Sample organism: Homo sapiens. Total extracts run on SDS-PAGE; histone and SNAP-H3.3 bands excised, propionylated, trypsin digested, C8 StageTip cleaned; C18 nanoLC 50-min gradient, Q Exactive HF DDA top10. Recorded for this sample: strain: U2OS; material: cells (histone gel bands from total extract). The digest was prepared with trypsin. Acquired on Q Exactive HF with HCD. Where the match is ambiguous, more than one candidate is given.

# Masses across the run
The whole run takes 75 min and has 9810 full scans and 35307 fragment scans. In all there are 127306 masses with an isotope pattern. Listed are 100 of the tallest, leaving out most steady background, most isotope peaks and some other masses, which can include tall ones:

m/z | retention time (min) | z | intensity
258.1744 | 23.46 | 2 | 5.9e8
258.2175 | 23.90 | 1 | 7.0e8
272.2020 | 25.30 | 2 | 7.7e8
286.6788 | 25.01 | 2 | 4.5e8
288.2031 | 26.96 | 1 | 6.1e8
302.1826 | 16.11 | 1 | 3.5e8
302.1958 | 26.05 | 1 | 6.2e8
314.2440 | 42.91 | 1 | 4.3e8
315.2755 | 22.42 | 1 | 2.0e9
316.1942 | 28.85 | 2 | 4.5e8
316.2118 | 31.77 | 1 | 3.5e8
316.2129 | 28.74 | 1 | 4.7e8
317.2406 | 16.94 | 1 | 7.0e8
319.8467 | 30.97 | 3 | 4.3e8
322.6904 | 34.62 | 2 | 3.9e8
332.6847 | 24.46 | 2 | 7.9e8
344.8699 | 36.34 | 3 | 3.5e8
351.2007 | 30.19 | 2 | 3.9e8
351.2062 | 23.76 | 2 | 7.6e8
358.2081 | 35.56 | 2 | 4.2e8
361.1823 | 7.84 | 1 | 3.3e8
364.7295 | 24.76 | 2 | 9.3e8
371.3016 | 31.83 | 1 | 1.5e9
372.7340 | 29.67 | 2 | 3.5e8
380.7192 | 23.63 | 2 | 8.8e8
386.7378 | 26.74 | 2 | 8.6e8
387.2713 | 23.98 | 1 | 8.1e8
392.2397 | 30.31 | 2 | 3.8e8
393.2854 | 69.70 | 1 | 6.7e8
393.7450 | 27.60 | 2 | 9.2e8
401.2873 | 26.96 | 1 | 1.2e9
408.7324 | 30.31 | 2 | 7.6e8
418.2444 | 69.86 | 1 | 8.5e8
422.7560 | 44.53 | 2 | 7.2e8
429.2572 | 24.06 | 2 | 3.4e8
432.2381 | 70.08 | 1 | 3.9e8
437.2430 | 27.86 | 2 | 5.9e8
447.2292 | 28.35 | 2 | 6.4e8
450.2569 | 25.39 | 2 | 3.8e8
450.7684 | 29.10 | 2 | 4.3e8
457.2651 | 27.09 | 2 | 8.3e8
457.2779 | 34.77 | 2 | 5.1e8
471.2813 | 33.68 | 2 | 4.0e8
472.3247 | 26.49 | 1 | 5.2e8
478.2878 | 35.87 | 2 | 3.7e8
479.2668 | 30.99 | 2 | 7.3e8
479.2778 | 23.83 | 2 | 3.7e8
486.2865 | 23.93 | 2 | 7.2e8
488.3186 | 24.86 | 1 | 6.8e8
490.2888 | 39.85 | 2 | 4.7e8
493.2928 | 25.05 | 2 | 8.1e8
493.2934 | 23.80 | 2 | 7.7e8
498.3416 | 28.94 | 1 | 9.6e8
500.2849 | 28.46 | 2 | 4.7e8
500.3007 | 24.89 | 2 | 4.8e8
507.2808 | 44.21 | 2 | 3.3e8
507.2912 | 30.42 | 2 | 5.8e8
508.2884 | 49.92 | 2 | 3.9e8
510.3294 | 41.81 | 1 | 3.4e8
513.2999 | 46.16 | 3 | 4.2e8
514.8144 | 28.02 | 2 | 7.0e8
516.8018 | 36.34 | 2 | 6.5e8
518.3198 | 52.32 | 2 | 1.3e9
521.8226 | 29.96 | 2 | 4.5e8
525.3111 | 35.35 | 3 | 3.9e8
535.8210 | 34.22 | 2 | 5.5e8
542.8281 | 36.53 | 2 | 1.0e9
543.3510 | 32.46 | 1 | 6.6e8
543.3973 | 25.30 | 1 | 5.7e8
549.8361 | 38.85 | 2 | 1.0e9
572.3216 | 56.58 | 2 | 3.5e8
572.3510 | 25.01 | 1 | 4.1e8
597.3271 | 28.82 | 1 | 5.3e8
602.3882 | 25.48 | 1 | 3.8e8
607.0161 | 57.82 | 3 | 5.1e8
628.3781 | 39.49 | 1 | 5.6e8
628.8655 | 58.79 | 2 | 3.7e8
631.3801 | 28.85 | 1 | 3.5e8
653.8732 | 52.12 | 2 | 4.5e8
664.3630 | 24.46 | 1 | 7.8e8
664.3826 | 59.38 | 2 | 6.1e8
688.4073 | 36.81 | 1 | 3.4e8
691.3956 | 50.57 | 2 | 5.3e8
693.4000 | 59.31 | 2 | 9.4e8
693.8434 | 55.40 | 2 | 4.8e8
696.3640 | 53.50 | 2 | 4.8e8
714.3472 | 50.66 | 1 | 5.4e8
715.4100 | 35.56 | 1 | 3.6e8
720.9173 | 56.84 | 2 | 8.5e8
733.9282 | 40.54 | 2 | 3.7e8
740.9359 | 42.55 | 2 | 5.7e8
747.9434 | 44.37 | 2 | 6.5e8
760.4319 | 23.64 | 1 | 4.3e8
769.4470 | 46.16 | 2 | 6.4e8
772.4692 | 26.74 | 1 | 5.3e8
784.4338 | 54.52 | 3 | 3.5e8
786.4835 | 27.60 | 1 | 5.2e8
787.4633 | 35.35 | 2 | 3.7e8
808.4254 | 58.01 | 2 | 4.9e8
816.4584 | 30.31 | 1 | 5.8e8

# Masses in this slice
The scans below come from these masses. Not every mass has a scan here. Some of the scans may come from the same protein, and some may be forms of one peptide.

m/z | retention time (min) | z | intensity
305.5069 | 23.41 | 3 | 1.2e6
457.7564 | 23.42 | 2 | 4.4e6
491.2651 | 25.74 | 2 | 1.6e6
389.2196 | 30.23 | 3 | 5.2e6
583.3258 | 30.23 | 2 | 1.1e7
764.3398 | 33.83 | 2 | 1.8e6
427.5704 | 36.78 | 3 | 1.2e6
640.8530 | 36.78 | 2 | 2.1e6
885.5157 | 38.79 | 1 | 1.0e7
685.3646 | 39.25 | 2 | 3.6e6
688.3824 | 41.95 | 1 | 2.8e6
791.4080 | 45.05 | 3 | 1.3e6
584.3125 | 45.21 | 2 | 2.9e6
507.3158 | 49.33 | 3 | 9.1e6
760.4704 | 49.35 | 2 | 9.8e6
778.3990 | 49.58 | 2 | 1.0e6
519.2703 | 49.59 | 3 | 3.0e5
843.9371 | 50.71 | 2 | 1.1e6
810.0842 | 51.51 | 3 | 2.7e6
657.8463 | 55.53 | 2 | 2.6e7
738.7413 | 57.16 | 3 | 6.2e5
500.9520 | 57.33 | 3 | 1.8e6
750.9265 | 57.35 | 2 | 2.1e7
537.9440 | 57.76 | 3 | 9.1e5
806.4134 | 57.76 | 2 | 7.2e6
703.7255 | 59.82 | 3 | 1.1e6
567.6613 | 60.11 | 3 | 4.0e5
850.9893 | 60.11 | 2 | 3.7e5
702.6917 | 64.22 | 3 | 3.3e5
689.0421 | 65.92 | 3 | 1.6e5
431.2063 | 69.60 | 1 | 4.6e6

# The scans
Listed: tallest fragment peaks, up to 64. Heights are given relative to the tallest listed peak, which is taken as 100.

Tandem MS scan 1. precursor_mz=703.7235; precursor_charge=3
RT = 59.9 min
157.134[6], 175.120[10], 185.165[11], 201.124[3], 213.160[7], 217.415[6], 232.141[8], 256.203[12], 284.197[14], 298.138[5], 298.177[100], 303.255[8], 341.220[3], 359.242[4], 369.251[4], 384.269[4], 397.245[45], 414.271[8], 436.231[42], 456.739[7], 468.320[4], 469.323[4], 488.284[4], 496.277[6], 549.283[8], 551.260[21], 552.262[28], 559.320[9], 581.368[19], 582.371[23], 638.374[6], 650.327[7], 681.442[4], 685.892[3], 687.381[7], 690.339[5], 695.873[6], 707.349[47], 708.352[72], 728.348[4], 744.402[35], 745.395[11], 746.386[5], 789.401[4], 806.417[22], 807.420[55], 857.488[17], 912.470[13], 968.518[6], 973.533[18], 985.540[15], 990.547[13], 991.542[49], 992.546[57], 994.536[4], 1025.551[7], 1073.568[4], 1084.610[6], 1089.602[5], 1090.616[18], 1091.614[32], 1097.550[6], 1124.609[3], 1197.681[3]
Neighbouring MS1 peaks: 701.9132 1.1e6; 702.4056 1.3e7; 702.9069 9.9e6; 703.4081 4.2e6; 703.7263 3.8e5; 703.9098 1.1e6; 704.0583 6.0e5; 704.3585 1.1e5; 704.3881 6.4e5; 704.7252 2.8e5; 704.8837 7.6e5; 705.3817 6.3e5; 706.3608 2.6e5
Peptide: VLEEEQK(prop)LVQLGQAEK(prop)R 90%
From: Ubiquinone biosynthesis protein COQ9, mitochondrial (COQ9, O75208)
Interpreted peaks:
y_6	744.402
y_7	857.488
y_8	985.540
b_7	912.470
a_2	185.165
y_1	175.120
y_4	559.320
b_2	213.160
b_8	1025.551
y_5	687.381
b_7 2+	456.739
y_8-NH3	968.518
y_9	1084.610
y_2	359.242
y_3	488.284
b_6	728.348
b_9	1124.609

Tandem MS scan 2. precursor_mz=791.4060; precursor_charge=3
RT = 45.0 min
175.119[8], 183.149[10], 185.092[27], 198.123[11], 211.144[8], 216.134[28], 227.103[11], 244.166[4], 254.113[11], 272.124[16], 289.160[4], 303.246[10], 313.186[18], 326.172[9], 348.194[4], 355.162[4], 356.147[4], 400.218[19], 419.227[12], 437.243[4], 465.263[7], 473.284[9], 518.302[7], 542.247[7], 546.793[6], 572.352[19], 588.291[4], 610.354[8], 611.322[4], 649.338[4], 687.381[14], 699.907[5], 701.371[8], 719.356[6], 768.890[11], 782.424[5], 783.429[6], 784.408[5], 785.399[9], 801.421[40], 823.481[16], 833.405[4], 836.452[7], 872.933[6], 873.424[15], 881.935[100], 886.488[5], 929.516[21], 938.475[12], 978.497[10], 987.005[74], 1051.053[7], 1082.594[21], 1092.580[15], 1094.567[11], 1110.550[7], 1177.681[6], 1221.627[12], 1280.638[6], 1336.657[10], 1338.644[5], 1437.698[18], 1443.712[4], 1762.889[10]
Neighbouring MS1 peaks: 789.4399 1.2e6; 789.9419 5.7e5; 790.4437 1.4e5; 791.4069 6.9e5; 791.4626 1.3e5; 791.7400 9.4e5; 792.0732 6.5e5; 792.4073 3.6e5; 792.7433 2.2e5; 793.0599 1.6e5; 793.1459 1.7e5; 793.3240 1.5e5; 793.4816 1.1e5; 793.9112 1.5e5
Peptide: SPSKPLPEVTDEYKNDVK(prop)NR 90%
From: Lupus La protein (SSB, P05455)
Interpreted peaks:
y_14 2+	881.935
y_16 2+	987.005
y_6	801.421
int. SK	216.134
b_2	185.092
y_7	929.516
y_4	572.352
b_4	400.218
int. PSK	313.186
y_11	1437.698
b_3	272.124
y_8	1092.580
y_14-NH3 2+	873.424
y_5	687.381
y_9	1221.627
y_15 2+	938.475
int. SK-H2O	198.123
y_18 2+	1094.567
y_12 2+	768.890
int. PE	227.103
b_3-H2O	254.113
y_10	1336.657
int. PL-CO	183.149
y_16-NH3 2+	978.497
int. PEV	326.172
y_3	473.284
prec-H2O 3+	785.399
y_1	175.119
b_6	610.354
int. PL	211.144
y_7 2+	465.263
y_17 2+	1051.053
int. PEVTD	542.247
b_8	836.452
y_14-H2O 2+	872.933
y_11 2+	719.356
b_12	1280.638
y_8 2+	546.793
int. PLPE	437.243
b_13	1443.712
y_13 2+	833.405
y_9 2+	611.322
y_2	289.160

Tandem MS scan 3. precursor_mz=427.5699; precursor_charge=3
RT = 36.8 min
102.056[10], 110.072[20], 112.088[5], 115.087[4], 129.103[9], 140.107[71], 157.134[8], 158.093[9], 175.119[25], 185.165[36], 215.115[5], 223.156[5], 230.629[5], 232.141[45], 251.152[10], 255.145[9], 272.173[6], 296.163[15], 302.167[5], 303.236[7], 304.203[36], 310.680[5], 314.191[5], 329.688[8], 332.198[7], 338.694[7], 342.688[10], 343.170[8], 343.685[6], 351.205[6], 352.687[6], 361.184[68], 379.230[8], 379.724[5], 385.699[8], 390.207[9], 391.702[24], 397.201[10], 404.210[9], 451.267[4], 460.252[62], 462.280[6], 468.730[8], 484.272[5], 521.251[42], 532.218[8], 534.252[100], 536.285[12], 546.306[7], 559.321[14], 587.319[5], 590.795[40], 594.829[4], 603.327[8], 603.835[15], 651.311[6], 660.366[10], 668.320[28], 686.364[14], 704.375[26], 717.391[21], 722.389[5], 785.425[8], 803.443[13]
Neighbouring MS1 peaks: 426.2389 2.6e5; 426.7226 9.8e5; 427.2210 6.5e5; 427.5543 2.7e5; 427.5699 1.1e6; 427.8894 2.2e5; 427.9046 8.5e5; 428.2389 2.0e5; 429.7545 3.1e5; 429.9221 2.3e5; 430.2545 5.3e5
Peptide: EK(prop)LHGTVVEGR 90%
From: RNA binding protein fox-1 homolog 1 (RBFOX1, Q9NWB1) (or a close relative)
Interpreted peaks:
y_3	361.184
y_4	460.252
y_2	232.141
b_6-H2O	704.375
y_1	175.119
y_7	717.391
Imm-H	110.072
b_2-H2O	296.163
y_5	559.321
b_7-H2O	803.443
y_6	660.366
a_1	102.056
y_1-NH3	158.093
y_3-H2O	343.170
b_5-H2O	603.327
b_4-H2O	546.306
b_6-H2O 2+	352.687
y_4 2+	230.629
Imm-R-NH3	112.088
y_2-NH3	215.115
b_6	722.389
y_9 2+	484.272
b_5-H2O 2+	302.167

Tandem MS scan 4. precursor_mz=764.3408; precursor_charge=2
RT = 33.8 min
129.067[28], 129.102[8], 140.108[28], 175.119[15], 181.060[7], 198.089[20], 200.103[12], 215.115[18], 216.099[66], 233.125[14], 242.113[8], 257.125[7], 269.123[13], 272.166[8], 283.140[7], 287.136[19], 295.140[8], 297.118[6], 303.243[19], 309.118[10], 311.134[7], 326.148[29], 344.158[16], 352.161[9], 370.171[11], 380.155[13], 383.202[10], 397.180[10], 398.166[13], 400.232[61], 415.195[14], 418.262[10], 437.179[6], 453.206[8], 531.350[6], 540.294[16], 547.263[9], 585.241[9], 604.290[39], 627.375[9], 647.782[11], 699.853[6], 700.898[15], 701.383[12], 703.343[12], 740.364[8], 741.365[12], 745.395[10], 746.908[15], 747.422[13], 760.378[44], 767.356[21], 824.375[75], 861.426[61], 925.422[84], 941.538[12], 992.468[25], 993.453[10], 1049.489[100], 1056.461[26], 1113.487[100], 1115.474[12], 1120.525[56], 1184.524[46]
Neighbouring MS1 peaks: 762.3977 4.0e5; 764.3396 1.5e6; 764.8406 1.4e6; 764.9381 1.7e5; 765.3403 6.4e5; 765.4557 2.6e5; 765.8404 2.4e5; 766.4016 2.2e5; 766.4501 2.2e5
Peptide: GASQAGMTGYGM(ox)PRQ 99%
From: Transgelin-2 (TAGLN2, P37802) (or a close relative)
Interpreted peaks:
y_10	1113.487
y_10-CH4SO	1049.489
y_8	925.422
y_7	824.375
b_3	216.099
y_8-CH4SO	861.426
y_3	400.232
y_11-CH4SO	1120.525
y_11	1184.524
y_7-CH4SO	760.378
y_5	604.290
b_4-H2O	326.148
b_2	129.067
y_9	1056.461
y_9-CH4SO	992.468
y_6	767.356
b_3-H2O	198.089
int. ASQ	287.136
y_5-CH4SO	540.294
b_4	344.158
b_5	415.195
b_5-NH3	398.166
int. QA	200.103
y_3-NH3	383.202
b_5-H2O	397.180
y_4	547.263
int. QAG	257.125

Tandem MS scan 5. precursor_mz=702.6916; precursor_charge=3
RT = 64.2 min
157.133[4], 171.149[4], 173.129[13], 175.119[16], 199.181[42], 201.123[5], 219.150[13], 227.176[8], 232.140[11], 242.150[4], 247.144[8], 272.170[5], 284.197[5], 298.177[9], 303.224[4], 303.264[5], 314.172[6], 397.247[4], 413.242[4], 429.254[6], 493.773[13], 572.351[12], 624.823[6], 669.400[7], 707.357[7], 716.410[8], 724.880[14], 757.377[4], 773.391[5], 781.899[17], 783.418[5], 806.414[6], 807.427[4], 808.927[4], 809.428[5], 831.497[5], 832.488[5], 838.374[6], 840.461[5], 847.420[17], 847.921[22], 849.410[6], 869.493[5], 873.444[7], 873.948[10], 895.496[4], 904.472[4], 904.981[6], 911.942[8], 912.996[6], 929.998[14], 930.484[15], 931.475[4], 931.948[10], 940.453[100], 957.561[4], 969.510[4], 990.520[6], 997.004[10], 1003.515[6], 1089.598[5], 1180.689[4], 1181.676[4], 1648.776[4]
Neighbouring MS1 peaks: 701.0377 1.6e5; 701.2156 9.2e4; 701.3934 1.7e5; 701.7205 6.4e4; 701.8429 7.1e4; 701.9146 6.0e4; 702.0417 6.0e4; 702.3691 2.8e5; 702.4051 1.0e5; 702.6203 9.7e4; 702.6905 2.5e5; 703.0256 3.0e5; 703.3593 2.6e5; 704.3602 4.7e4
Peptide: LIGEMNSLFDEVRQIEGR 99%
From: Syntaxin-18 (STX18, Q9P2W9)
Interpreted peaks:
y_16 2+	940.453
a_2	199.181
y_14 2+ isotope	847.921
y_13 2+	781.899
y_14 2+	847.420
y_1	175.119
y_12 2+	724.880
y_8 2+	493.773
int. SL-CO	173.129
y_2	232.140
y_16-NH3 2+	931.948
y_17 2+	997.004
b_15 2+ isotope	873.948
b_2	227.176
y_15 2+	911.942
b_15 2+	873.444
y_10 2+	624.823
y_7 2+	429.254
y_7-NH3	840.461
y_13-NH3 2+	773.391
b_3	284.197
int. SL	201.123
int. QI	242.150
y_8-NH3	969.510
b_4	413.242

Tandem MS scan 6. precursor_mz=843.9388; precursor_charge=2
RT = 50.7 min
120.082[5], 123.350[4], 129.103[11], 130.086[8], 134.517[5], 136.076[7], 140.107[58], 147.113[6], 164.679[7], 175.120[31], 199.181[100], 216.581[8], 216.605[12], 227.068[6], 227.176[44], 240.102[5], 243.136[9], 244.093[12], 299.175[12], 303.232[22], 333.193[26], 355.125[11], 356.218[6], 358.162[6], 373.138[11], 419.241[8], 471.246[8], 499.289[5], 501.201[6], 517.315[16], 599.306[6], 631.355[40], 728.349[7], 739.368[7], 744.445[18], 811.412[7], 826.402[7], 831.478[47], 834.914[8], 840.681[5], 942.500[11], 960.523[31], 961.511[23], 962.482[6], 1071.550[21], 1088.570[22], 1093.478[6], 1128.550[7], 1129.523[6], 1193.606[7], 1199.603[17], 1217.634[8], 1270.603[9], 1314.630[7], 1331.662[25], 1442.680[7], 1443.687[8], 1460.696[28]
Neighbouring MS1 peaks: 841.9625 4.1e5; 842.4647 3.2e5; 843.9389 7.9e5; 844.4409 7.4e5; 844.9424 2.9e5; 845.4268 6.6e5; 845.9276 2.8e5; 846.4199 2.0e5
Peptide: IIEDQQESLNK(prop)WK 90%
From: Lupus La protein (SSB, P05455)
Interpreted peaks:
a_2	199.181
y_6	831.478
b_2	227.176
y_4	631.355
y_7	960.523
y_11	1460.696
y_2	333.193
y_10	1331.662
y_8	1088.570
y_8-NH3	1071.550
y_5	744.445
y_9-NH3	1199.603
y_3	517.315
int. DQ	244.093
y_1-H2O	129.103
y_7-H2O	942.500
int. EDQ	373.138
int. EDQ-H2O	355.125
int. IE	243.136
b_4	471.246
y_1-NH3	130.086
y_11-NH3	1443.687
y_11-H2O	1442.680
y_10-NH3	1314.630
y_1	147.113
b_3	356.218
int. IED	358.162
b_5	599.306
int. SLNK(prop)	499.289

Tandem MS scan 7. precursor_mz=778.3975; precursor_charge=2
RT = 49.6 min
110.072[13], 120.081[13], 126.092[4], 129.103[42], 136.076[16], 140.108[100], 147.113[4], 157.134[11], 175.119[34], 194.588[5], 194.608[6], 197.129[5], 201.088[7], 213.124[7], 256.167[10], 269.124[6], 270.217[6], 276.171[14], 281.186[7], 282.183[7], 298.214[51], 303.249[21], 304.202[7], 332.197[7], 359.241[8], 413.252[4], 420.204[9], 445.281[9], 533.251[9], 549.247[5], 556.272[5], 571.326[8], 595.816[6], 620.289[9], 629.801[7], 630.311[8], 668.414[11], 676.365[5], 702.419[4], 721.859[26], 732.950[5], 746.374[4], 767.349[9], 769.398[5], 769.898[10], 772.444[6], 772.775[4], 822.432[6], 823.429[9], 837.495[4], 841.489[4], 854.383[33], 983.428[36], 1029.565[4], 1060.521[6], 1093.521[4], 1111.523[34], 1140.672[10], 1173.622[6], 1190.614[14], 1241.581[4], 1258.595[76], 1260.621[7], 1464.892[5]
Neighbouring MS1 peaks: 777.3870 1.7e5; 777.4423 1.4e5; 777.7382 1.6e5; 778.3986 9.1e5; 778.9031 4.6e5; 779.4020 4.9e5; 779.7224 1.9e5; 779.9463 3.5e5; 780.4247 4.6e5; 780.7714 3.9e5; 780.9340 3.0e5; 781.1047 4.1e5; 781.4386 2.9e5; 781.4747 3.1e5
Peptide: IK(prop)FKESFAEMNR 90%
From: Cytochrome c oxidase subunit 4 isoform 1, mitochondrial (COX4I1, P13073)
Interpreted peaks:
y_10	1258.595
b_2	298.214
y_8	983.428
y_1	175.119
y_9	1111.523
y_7	854.383
y_11 2+	721.859
int. FK	276.171
Imm-F	120.081
prec-NH3 2+	769.898
y_5	620.289
y_3	420.204
b_3	445.281
y_6	767.349
int. K(prop)F	332.197
int. K(prop)F-CO	304.202
int. AE	201.088
b_2-NH3	281.186
y_10 2+	629.801
a_2	270.217
y_9 2+	556.272
y_4	549.247
prec-H2O 2+	769.398
y_9-H2O	1093.521
b_5	702.419
y_10-NH3	1241.581

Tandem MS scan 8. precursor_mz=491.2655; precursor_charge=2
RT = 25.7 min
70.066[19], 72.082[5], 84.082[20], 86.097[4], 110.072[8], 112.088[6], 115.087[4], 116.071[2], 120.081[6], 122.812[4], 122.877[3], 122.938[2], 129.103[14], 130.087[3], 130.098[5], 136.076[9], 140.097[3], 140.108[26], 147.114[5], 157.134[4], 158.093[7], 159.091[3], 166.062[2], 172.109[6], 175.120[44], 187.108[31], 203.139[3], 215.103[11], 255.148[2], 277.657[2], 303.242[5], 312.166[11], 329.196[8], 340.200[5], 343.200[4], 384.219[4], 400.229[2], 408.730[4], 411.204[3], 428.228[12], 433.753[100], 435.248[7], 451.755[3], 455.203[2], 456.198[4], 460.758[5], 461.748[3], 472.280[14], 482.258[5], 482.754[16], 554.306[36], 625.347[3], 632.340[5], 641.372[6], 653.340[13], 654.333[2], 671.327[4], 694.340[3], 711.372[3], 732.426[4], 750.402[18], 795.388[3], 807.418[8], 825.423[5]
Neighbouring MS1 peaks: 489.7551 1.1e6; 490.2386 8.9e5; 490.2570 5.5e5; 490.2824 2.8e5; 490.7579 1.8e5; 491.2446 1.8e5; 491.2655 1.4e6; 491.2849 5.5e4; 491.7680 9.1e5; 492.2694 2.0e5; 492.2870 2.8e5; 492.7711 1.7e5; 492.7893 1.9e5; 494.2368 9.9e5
Peptide: DVGRPQPGR 95%
From: Transgelin-2 (TAGLN2, P37802)
Interpreted peaks:
y_8 2+	433.753
y_1	175.120
y_5	554.306
a_2	187.108
Imm-P	70.066
prec-NH3 2+	482.754
b_6	653.340
b_4	428.228
y_3-NH3	312.166
b_2	215.103
y_3	329.196
b_8	807.418
y_1-NH3	158.093
Imm-R-NH3	112.088
prec-H2O 2+	482.258
Imm-V	72.082
y_7 2+	384.219
b_4-NH3	411.204
a_6	625.347
a_4	400.229
y_5 2+	277.657

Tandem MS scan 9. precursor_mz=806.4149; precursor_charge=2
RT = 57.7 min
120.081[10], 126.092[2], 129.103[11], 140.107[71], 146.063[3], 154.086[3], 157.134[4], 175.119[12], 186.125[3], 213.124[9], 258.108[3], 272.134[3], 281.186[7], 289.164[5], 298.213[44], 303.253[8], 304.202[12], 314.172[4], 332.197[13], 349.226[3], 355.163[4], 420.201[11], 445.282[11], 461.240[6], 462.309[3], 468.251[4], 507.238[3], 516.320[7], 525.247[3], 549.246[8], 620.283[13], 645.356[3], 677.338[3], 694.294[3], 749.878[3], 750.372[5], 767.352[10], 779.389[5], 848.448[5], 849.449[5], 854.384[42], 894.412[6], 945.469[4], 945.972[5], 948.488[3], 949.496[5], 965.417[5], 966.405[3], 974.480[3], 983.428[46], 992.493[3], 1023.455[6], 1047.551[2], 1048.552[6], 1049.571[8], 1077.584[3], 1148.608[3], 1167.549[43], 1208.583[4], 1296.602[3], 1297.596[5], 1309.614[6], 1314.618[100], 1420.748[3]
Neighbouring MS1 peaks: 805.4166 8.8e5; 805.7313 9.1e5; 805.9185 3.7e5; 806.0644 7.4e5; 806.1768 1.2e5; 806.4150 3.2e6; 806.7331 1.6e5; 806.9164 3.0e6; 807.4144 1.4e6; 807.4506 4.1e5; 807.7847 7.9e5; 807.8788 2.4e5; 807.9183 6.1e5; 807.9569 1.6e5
Relative to scan 7, the neutral mass is about 56.03 Da heavier. Recurring here: scan 7's b_3, y_1, y_3, y_4, y_5, y_6, y_7 and y_8. Shifted by that mass, divided by the ion's charge: that scan's y_9 to 1167.549, y_10 to 1314.618, y_11 2+ to 749.878.
Peptide: IK(prop)FK(prop)ESFAEMNR 90%
From: Cytochrome c oxidase subunit 4 isoform 1, mitochondrial (COX4I1, P13073)
Interpreted peaks:
y_10	1314.618
y_8	983.428
b_2	298.213
y_9	1167.549
y_7	854.384
y_5	620.283
int. K(prop)F	332.197
int. K(prop)F-CO	304.202
y_1	175.119
y_3	420.201
b_3	445.282
y_6	767.352
Imm-F	120.081
y_4	549.246
int. K(prop)FK(prop)	516.320
b_2-NH3	281.186
int. FK(prop)E	461.240
y_8-H2O	965.417
y_2	289.164
y_10-NH3	1297.596
int. K(prop)E	314.172
y_8-NH3	966.405
y_2-NH3	272.134
y_10-H2O	1296.602
y_11 2+	749.878

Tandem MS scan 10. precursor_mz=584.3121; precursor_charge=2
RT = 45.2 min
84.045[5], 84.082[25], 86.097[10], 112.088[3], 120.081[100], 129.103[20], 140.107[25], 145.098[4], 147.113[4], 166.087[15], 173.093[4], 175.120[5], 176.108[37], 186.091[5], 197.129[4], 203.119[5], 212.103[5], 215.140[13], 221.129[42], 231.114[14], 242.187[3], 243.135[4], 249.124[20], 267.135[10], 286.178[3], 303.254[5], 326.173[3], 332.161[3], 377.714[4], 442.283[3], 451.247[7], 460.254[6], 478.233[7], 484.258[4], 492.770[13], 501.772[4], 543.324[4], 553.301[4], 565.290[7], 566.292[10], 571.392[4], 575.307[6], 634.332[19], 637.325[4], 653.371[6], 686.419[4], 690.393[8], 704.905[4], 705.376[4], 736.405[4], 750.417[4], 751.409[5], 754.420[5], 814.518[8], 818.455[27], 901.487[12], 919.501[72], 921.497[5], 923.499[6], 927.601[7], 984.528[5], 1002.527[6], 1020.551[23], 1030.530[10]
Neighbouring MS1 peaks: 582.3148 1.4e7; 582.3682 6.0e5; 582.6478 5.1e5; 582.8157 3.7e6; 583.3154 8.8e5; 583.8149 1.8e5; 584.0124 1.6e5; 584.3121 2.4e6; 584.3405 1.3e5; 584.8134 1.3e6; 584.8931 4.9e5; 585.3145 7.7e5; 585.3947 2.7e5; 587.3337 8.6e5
Peptide: FTTK(prop)RPNTF 90%
From: Large ribosomal subunit protein eL20 (RPL18A, Q02543)
Interpreted peaks:
Imm-F	120.081
y_7	919.501
a_2	221.129
y_6	818.455
y_8	1020.551
b_2	249.124
y_5	634.332
y_1	166.087
b_2-H2O	231.114
b_8-H2O 2+	492.770
b_7	901.487
y_2	267.135
b_5	690.393
b_7 2+	451.247
y_4	478.233
y_7 2+	460.254
b_8	1002.527
prec-H2O 2+	575.307
int. PN	212.103
b_8-H2O	984.528
int. TTK(prop)R	543.324
b_8 2+	501.772
Imm-R-NH3	112.088
b_3-H2O	332.161
int. TK(prop)	286.178

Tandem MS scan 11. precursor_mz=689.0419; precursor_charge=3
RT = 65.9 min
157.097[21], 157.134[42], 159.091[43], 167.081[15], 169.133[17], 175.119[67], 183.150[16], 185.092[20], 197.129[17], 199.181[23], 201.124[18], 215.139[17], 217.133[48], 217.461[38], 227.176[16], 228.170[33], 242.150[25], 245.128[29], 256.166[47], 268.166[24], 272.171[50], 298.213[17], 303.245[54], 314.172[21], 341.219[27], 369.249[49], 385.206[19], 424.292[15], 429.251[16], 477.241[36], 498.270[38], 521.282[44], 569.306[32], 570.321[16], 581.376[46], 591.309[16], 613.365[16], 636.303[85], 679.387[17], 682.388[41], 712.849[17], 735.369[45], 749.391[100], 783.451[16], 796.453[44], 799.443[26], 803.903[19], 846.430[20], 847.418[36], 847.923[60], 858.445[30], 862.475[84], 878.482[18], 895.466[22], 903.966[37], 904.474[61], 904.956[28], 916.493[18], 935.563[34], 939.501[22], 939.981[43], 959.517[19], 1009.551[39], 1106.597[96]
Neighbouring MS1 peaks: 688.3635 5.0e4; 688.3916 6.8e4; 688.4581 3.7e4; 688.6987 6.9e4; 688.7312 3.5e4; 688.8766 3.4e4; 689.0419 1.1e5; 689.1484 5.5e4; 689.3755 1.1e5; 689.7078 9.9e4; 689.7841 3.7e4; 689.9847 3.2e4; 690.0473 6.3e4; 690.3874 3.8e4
Peptide: VGK(prop)AAK(prop)EYPFILDAFQR 80%
From: Exosome RNA helicase MTR4 (MTREX, P42285), if the peptide is right
Interpreted peaks:
y_6	749.391
y_9	1106.597
y_5	636.303
y_7	862.475
y_1	175.119
b_7	796.453
y_4	521.282
y_8	1009.551
b_3	341.219
b_14-H2O 2+	799.443
b_5 2+	242.150
b_2	157.097
b_8	959.517
int. AK(prop)E	385.206

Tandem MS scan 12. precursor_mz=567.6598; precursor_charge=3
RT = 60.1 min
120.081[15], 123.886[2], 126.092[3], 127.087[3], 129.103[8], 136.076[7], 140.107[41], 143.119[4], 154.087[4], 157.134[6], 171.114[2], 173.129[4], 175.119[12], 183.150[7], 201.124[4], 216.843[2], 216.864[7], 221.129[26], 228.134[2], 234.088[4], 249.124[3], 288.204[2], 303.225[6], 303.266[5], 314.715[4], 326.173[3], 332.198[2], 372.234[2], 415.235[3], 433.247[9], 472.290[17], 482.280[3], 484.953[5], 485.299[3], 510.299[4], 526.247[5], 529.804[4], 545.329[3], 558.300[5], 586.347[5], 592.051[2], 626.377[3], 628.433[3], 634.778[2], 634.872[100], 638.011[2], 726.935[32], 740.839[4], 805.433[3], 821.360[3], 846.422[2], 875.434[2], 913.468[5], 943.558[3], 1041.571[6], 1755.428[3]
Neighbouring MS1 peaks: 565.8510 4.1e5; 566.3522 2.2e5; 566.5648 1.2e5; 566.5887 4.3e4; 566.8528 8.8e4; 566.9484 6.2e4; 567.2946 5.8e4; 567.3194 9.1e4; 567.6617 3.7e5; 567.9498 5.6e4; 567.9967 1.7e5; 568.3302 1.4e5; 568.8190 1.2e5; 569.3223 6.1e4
Peptide: TFK(prop)PIDLSDLK(prop)RR 90%
From: Mapk-regulated corepressor-interacting protein 1 (MCRIP1, C9JLW8)
Interpreted peaks:
y_10 2+	634.872
y_11 2+	726.935
a_2	221.129
y_7 2+	472.290
Imm-F	120.081
y_1	175.119
b_3	433.247
y_8-NH3	1041.571
y_9 2+	586.347
int. LS-CO	173.129
int. LS	201.124
y_4 2+	314.715
y_8 2+	529.804
int. K(prop)PID	510.299
int. PID	326.173
b_2	249.124
y_4	628.433
b_3-H2O	415.235
int. FK(prop)	332.198
y_5 2+	372.234

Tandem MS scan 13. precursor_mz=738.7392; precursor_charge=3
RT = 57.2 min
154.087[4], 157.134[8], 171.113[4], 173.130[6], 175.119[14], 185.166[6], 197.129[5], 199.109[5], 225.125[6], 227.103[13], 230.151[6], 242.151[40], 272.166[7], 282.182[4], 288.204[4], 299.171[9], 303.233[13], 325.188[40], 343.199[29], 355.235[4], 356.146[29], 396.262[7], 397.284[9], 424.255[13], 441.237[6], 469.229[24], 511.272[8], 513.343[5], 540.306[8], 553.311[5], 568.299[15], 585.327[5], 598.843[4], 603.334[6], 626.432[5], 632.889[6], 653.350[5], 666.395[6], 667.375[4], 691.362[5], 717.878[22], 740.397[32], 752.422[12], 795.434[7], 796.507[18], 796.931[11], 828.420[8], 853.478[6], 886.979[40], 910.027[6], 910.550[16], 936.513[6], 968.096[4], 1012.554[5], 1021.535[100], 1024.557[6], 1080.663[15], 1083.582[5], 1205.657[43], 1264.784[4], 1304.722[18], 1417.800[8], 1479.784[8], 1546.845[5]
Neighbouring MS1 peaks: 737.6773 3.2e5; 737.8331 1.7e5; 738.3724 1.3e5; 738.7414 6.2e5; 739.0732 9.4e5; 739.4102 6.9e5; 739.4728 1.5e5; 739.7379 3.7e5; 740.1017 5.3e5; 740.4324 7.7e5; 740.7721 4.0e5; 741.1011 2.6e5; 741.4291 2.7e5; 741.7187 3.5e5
Peptide: GK(prop)TVPEELVK(prop)PEELSKYR 90%
From: Pre-mRNA-processing factor 19 (PRPF19, Q9UMS4)
Interpreted peaks:
y_8	1021.535
y_9	1205.657
b_3-H2O	325.188
b_2	242.151
y_14 2+	886.979
b_3	343.199
int. PEE	356.146
int. PEEL	469.229
y_10	1304.722
int. PEELV	568.299
y_1	175.119
b_4-H2O	424.255
int. PE	227.103
int. PEELVK(prop)	752.422
int. LVK(prop)	397.284
y_8 2+	511.272
y_11	1417.800
y_6	795.434
y_5	666.395
b_2-NH3	225.125
y_15 2+	936.513
y_9 2+	603.334
int. VP	197.129
y_4	553.311
y_12	1546.845
int. PE-CO	199.109
int. K(prop)P	282.182

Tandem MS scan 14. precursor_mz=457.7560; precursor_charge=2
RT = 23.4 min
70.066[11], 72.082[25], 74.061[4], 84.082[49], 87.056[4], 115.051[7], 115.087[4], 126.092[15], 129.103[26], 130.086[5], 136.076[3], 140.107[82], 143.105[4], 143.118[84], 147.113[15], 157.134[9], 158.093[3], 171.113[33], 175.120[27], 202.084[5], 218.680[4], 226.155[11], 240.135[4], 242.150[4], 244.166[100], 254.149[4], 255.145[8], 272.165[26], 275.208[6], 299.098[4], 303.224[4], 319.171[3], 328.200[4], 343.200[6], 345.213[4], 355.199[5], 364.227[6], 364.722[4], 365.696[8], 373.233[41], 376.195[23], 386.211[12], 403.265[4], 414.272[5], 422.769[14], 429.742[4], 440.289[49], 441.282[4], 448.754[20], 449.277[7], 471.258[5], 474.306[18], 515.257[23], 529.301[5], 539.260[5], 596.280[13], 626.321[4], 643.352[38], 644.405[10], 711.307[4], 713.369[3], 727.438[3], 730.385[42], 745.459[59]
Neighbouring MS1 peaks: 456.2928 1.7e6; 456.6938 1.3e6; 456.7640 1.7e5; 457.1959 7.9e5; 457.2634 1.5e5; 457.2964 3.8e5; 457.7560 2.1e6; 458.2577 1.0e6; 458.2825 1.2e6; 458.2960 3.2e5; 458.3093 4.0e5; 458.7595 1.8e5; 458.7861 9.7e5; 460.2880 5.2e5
Peptide: K(prop)SKENPR 90%
From: Transgelin-2 (TAGLN2, P37802)
Interpreted peaks:
a_2	244.166
Imm-K-NH3	84.082
y_6	730.385
b_5	643.352
y_1	175.120
b_2	272.165
y_4	515.257
prec-H2O 2+	448.754
y_3	386.211
Imm-P	70.066
a_1	157.134
y_2-NH3	255.145
y_6 2+	365.696
b_4	529.301
b_2-H2O	254.149
Imm-N	87.056
b_5-NH3	626.321
y_6-NH3	713.369
y_1-NH3	158.093

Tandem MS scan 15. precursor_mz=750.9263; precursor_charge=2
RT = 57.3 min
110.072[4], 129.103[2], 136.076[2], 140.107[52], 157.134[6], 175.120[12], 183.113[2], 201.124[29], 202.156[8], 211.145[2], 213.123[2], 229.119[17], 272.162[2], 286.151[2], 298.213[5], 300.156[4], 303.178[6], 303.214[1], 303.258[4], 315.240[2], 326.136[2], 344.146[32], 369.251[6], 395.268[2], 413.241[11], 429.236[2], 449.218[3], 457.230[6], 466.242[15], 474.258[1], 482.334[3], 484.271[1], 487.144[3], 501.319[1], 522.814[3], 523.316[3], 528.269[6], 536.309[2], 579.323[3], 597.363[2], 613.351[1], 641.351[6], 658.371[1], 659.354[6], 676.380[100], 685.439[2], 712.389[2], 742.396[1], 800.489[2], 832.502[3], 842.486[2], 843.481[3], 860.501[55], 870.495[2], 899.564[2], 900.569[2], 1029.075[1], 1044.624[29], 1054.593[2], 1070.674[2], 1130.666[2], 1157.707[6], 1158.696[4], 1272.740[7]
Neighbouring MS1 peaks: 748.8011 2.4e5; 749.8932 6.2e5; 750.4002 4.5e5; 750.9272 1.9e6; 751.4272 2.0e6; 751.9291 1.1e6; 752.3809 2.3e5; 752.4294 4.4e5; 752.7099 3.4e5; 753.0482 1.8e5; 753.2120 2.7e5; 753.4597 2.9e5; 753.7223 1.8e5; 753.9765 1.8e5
Peptide: DLDLK(prop)K(prop)PIYQR 90%
From: S-adenosylmethionine synthase isoform type-2 (MAT2A, P31153)
Interpreted peaks:
y_5	676.380
y_6	860.501
b_3	344.146
y_7	1044.624
a_2	201.124
b_2	229.119
y_3	466.242
y_1	175.120
b_6 2+	413.241
y_9	1272.740
y_5-NH3	659.354
y_2	303.178
y_8	1157.707
b_4	457.230
b_5	641.351
int. K(prop)K(prop)	369.251
int. LK(prop)	298.213
y_4	579.323
y_7 2+ isotope	523.316
y_7 2+	522.814
int. LK(prop)K(prop)	482.334
y_6-NH3	843.481
y_3-NH3	449.218
a_4	429.236
int. DLK(prop)K(prop)	597.363
y_2-NH3	286.151
int. PI	211.145
int. K(prop)PI	395.268
b_3-H2O	326.136
Imm-Y	136.076

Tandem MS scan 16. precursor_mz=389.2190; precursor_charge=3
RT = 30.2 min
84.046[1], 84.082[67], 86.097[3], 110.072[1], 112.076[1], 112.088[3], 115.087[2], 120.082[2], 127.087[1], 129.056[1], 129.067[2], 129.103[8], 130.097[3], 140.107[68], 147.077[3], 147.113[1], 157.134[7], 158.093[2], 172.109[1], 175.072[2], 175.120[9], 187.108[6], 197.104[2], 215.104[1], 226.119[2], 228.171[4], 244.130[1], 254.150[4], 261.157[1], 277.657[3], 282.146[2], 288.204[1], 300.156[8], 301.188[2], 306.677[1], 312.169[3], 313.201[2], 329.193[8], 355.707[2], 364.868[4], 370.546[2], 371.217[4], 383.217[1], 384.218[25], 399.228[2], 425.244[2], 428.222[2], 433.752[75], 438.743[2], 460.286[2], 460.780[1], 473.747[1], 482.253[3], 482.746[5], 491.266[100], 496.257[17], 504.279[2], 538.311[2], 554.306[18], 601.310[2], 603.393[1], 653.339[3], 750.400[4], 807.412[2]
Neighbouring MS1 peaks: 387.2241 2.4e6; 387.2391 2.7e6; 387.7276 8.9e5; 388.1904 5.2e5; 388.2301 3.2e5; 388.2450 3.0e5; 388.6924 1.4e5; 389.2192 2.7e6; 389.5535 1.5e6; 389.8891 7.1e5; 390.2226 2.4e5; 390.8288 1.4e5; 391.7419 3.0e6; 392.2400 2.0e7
Compared with scan 8, this peptide measures about 184.12 Da heavier. Recurring here: scan 8's y_1, y_3, y_5, y_5 2+, y_7 2+ and y_8 2+. Shifted by that mass: scan 8's b_2 to 399.228 (b_3 here).
Peptide: K(prop)DVGRPQPGR 85%; (prop)-KDVGRPQPGR 5%
Localization is not certain.
From: Transgelin-2 (TAGLN2, P37802)
Interpreted peaks, assuming the first:
y_9 2+	491.266
y_8 2+	433.752
y_7 2+	384.218
y_5	554.306
y_1	175.120
b_2	300.156
y_3	329.193
a_1	157.134
int. DV-CO	187.108
y_7-NH3	750.400
y_3-NH3	312.169
y_5 2+	277.657
Imm-R-NH3	112.088
int. VGR	313.201
y_1-NH3	158.093
b_3	399.228
b_2-H2O	282.146
int. PQ	226.119
y_6 2+	355.707
int. DV	215.104
Imm-Q-NH3	84.046
b_5 2+	306.677
prec-H2O 3+	383.217

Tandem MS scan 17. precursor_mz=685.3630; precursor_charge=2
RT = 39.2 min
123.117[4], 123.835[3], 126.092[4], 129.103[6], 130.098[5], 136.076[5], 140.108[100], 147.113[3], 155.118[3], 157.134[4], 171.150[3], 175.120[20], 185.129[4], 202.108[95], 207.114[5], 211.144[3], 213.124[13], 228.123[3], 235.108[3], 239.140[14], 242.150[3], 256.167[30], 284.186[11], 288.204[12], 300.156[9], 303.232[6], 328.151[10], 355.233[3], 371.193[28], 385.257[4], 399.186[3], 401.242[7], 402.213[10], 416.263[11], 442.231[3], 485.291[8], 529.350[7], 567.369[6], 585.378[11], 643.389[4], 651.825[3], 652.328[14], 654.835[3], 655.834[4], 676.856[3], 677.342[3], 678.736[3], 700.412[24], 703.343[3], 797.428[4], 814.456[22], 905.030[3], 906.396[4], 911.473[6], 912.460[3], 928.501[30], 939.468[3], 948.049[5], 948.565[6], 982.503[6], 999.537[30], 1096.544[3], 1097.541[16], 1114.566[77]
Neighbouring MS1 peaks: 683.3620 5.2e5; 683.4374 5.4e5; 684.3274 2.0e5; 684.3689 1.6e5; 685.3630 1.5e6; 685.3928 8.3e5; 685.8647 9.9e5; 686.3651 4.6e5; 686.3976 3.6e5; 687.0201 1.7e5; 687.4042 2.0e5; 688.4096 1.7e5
Peptide: AK(prop)DANNGNLQLR 90%
From: Lupus La protein (SSB, P05455)
Interpreted peaks:
y_10	1114.566
b_2	256.167
y_9	999.537
y_8	928.501
b_3	371.193
y_6	700.412
y_7	814.456
y_1	175.120
y_10-NH3	1097.541
b_2-NH3	239.140
y_2	288.204
y_3	416.263
int. K(prop)D	300.156
y_4	529.350
y_9-NH3	982.503
y_8-NH3	911.473
y_5	643.389
y_7-NH3	797.428
b_4	442.231
y_10-H2O	1096.544
prec-NH3 2+	676.856
int. LQ	242.150
int. LQL	355.233

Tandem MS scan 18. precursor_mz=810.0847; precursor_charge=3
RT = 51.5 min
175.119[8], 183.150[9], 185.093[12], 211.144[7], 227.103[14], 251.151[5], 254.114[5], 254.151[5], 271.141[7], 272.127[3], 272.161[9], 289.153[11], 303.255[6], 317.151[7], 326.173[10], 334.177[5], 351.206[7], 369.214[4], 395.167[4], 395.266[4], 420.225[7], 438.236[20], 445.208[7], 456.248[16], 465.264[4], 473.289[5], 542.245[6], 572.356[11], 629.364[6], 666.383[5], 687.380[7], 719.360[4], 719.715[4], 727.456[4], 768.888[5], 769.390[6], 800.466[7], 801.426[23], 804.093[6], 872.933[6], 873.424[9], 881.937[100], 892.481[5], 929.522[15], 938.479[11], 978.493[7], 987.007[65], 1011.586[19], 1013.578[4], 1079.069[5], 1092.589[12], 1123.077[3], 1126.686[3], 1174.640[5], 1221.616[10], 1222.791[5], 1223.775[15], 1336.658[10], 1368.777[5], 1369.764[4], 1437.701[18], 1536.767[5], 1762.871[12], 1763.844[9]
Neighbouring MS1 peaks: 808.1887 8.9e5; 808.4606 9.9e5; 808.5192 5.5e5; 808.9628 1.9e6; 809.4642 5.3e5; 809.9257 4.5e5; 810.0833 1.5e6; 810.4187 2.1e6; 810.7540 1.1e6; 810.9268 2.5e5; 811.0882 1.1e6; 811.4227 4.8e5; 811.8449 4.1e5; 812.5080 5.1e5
Against scan 2, this peptide measures about 56.04 Da heavier. Shared peaks include that scan's y_7 2+, y_9, y_11, y_11 2+, y_12 2+, y_14 2+, y_15 2+ and y_16 2+. Moved by the same mass, divided by the ion's charge: scan 2's b_4 to 456.248, b_6 to 666.383, b_8 to 892.481, b_12 to 1336.658, y_17 2+ to 1079.069.
Peptide: SPSK(prop)PLPEVTDEYKNDVK(prop)NR 90%
From: Lupus La protein (SSB, P05455)
Interpreted peaks:
y_14 2+	881.937
y_16 2+	987.007
y_6	801.426
b_4-H2O	438.236
y_11	1437.701
b_4	456.248
y_7	929.522
int. PE	227.103
y_14	1762.871
b_10	1092.589
b_2	185.093
y_4	572.356
y_15 2+	938.479
y_9	1221.616
int. PEV	326.173
b_12	1336.658
int. PL-CO	183.150
y_14-NH3 2+	873.424
int. SK(prop)	272.161
y_1	175.119
y_5	687.380
int. PSK(prop)-H2O	351.206
b_17 2+	978.493
int. PL	211.144
int. PEVTD	542.245
y_14-H2O 2+	872.933
y_12 2+ isotope	769.390
prec-H2O 3+	804.093
y_3	473.289
y_12 2+	768.888
b_3-H2O	254.114
y_12	1536.767
b_8	892.481
b_6	666.383
y_17 2+	1079.069
int. SK(prop)-H2O	254.151
y_17 3+	719.715
y_11 2+	719.360
int. PSK(prop)	369.214
int. K(prop)PL	395.266
y_7 2+	465.264
b_3	272.127

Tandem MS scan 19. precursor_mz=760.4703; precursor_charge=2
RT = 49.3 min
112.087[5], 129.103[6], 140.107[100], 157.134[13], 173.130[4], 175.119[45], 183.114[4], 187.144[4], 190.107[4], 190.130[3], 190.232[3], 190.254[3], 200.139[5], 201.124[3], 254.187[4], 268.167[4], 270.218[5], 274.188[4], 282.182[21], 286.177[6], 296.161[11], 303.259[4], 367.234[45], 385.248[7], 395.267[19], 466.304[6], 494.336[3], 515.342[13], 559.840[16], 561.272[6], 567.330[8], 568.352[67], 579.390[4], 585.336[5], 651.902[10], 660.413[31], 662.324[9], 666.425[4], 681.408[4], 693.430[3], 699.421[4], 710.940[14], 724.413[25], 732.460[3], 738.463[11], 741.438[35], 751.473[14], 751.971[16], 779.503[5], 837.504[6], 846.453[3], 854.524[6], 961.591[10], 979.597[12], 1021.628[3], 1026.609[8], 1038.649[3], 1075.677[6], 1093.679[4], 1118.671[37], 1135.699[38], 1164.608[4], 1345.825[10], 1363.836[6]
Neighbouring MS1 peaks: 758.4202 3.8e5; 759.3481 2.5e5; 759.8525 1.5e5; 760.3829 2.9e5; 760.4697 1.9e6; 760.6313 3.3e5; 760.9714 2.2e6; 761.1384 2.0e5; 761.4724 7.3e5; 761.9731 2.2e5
Peptide: VTK(prop)PK(prop)IPEAIRR 90%
From: Erlin-1 (ERLIN1, O75477)
Interpreted peaks:
y_9 2+	568.352
b_3-H2O	367.234
y_1	175.119
y_9	1135.699
y_9-NH3	1118.671
y_6	741.438
y_10 2+	660.413
y_6-NH3	724.413
int. K(prop)P	282.182
int. PK(prop)I	395.267
prec-H2O 2+ isotope	751.971
y_9-NH3 2+	559.840
y_11 2+	710.940
prec-H2O 2+	751.473
y_4	515.342
b_11	1345.825
y_10-NH3 2+	651.902
int. PEAIR	567.330
b_3	385.248
int. K(prop)PK(prop)	466.304
y_7	854.524
y_7-NH3	837.504
int. TK(prop)	286.177
Imm-R-NH3	112.087
b_6	779.503
int. K(prop)P-CO	254.187
b_5	666.425
int. TK(prop)-H2O	268.167
b_2-H2O	183.114
a_2	173.130
int. K(prop)PK(prop)I	579.390
y_8-NH3	1021.628
b_2	201.124
y_8	1038.649

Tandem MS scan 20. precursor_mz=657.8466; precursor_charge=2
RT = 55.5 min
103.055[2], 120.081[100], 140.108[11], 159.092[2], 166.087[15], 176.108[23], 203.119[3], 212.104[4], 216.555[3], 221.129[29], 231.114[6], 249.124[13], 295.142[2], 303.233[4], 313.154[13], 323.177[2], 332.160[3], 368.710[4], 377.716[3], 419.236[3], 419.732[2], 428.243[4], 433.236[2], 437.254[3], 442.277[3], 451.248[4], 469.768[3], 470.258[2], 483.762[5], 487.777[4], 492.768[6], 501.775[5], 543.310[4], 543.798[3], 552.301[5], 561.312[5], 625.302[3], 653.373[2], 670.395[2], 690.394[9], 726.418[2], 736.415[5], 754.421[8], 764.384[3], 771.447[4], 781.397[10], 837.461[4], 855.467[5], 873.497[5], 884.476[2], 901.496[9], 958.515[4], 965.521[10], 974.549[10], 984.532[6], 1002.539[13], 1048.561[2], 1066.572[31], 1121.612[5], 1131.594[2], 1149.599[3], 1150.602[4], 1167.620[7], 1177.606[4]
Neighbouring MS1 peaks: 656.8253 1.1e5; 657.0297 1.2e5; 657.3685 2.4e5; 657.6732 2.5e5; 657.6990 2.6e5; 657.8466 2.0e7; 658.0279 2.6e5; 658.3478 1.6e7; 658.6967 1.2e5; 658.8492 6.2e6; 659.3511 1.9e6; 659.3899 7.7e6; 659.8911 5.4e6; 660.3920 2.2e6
Relative to scan 10, this peptide measures about 147.07 Da heavier. Shared peaks include scan 10's b_2, b_5, b_7, b_7 2+, b_8, b_8 2+ and y_1. Moved by the same mass: that scan's y_4 to 625.302 (y_5 here), y_5 to 781.397 (y_6 here), y_6 to 965.521 (y_7 here), y_7 to 1066.572 (y_8 here), y_8 to 1167.620 (y_9 here).
Peptide: FTTK(prop)RPNTFF 90%
From: Large ribosomal subunit protein eL20 (RPL18A, Q02543)
Interpreted peaks:
Imm-F	120.081
y_8	1066.572
a_2	221.129
y_1	166.087
b_2	249.124
y_2	313.154
b_8	1002.539
a_8	974.549
y_7	965.521
y_6	781.397
b_7	901.496
b_5	690.394
y_9	1167.620
b_2-H2O	231.114
b_8-H2O	984.532
b_8-H2O 2+	492.768
b_8 2+	501.775
a_7	873.497
a_9	1121.612
b_7 2+	451.248
int. PN	212.104
y_9-NH3	1150.602
b_3-H2O	332.160
b_9	1149.599
int. TK(prop)R	442.277
y_5	625.302
y_6-NH3	764.384
b_7-NH3	884.476
b_9-H2O	1131.594
y_8-H2O	1048.561
y_2-H2O	295.142

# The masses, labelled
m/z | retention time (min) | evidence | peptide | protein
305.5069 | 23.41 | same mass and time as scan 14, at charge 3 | K(prop)SKENPR | TAGLN2
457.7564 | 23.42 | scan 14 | K(prop)SKENPR | TAGLN2
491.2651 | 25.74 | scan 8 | DVGRPQPGR | TAGLN2
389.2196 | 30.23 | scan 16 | K(prop)DVGRPQPGR (site uncertain) | TAGLN2
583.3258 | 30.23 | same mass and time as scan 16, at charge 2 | K(prop)DVGRPQPGR (site uncertain) | TAGLN2
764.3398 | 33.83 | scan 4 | GASQAGMTGYGM(ox)PRQ | TAGLN2 (or a close relative)
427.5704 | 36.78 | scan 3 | EK(prop)LHGTVVEGR | RBFOX1 (or a close relative)
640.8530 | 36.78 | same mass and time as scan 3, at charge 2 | EK(prop)LHGTVVEGR | RBFOX1 (or a close relative)
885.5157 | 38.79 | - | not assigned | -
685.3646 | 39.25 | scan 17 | AK(prop)DANNGNLQLR | SSB
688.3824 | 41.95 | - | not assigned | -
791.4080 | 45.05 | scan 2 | SPSKPLPEVTDEYKNDVK(prop)NR | SSB
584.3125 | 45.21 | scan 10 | FTTK(prop)RPNTF | RPL18A
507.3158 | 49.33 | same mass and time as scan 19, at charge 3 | VTK(prop)PK(prop)IPEAIRR | ERLIN1
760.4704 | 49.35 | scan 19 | VTK(prop)PK(prop)IPEAIRR | ERLIN1
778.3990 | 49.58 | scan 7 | IK(prop)FKESFAEMNR | COX4I1
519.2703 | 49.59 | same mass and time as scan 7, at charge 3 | IK(prop)FKESFAEMNR | COX4I1
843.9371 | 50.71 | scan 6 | IIEDQQESLNK(prop)WK | SSB
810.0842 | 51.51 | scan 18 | SPSK(prop)PLPEVTDEYKNDVK(prop)NR | SSB
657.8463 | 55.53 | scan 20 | FTTK(prop)RPNTFF | RPL18A
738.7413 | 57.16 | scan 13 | GK(prop)TVPEELVK(prop)PEELSKYR | PRPF19
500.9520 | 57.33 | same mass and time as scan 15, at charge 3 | DLDLK(prop)K(prop)PIYQR | MAT2A
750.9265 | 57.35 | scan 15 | DLDLK(prop)K(prop)PIYQR | MAT2A
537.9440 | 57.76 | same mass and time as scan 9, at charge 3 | IK(prop)FK(prop)ESFAEMNR | COX4I1
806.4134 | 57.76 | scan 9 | IK(prop)FK(prop)ESFAEMNR | COX4I1
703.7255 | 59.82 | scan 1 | VLEEEQK(prop)LVQLGQAEK(prop)R | COQ9
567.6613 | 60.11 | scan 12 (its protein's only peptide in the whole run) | TFK(prop)PIDLSDLK(prop)RR | MCRIP1 (rests on one peptide)
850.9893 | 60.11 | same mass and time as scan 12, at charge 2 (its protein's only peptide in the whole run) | TFK(prop)PIDLSDLK(prop)RR | MCRIP1 (rests on one peptide)
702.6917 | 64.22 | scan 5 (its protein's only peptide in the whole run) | LIGEMNSLFDEVRQIEGR | STX18 (rests on one peptide)
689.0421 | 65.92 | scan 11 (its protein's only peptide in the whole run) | VGK(prop)AAK(prop)EYPFILDAFQR (uncertain) | MTREX, if the peptide is right (rests on one peptide)
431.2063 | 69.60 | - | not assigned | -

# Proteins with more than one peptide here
- Scans 2, 6, 17 and 18: 3 peptides of Lupus La protein (SSB, P05455). These scans cover residues 92-111, 286-297 and 318-330 of its 408 residues.
- Scans 4, 8, 14 and 16: 4 peptides of Transgelin-2 (TAGLN2, P37802). These scans cover residues 40-49, 154-160 and 183-197 of its 199 residues. 1 of the peptides could also come from a close relative.
- Scans 10 and 20: 2 peptides of Large ribosomal subunit protein eL20 (RPL18A, Q02543). These scans cover residues 167-176 of its 176 residues.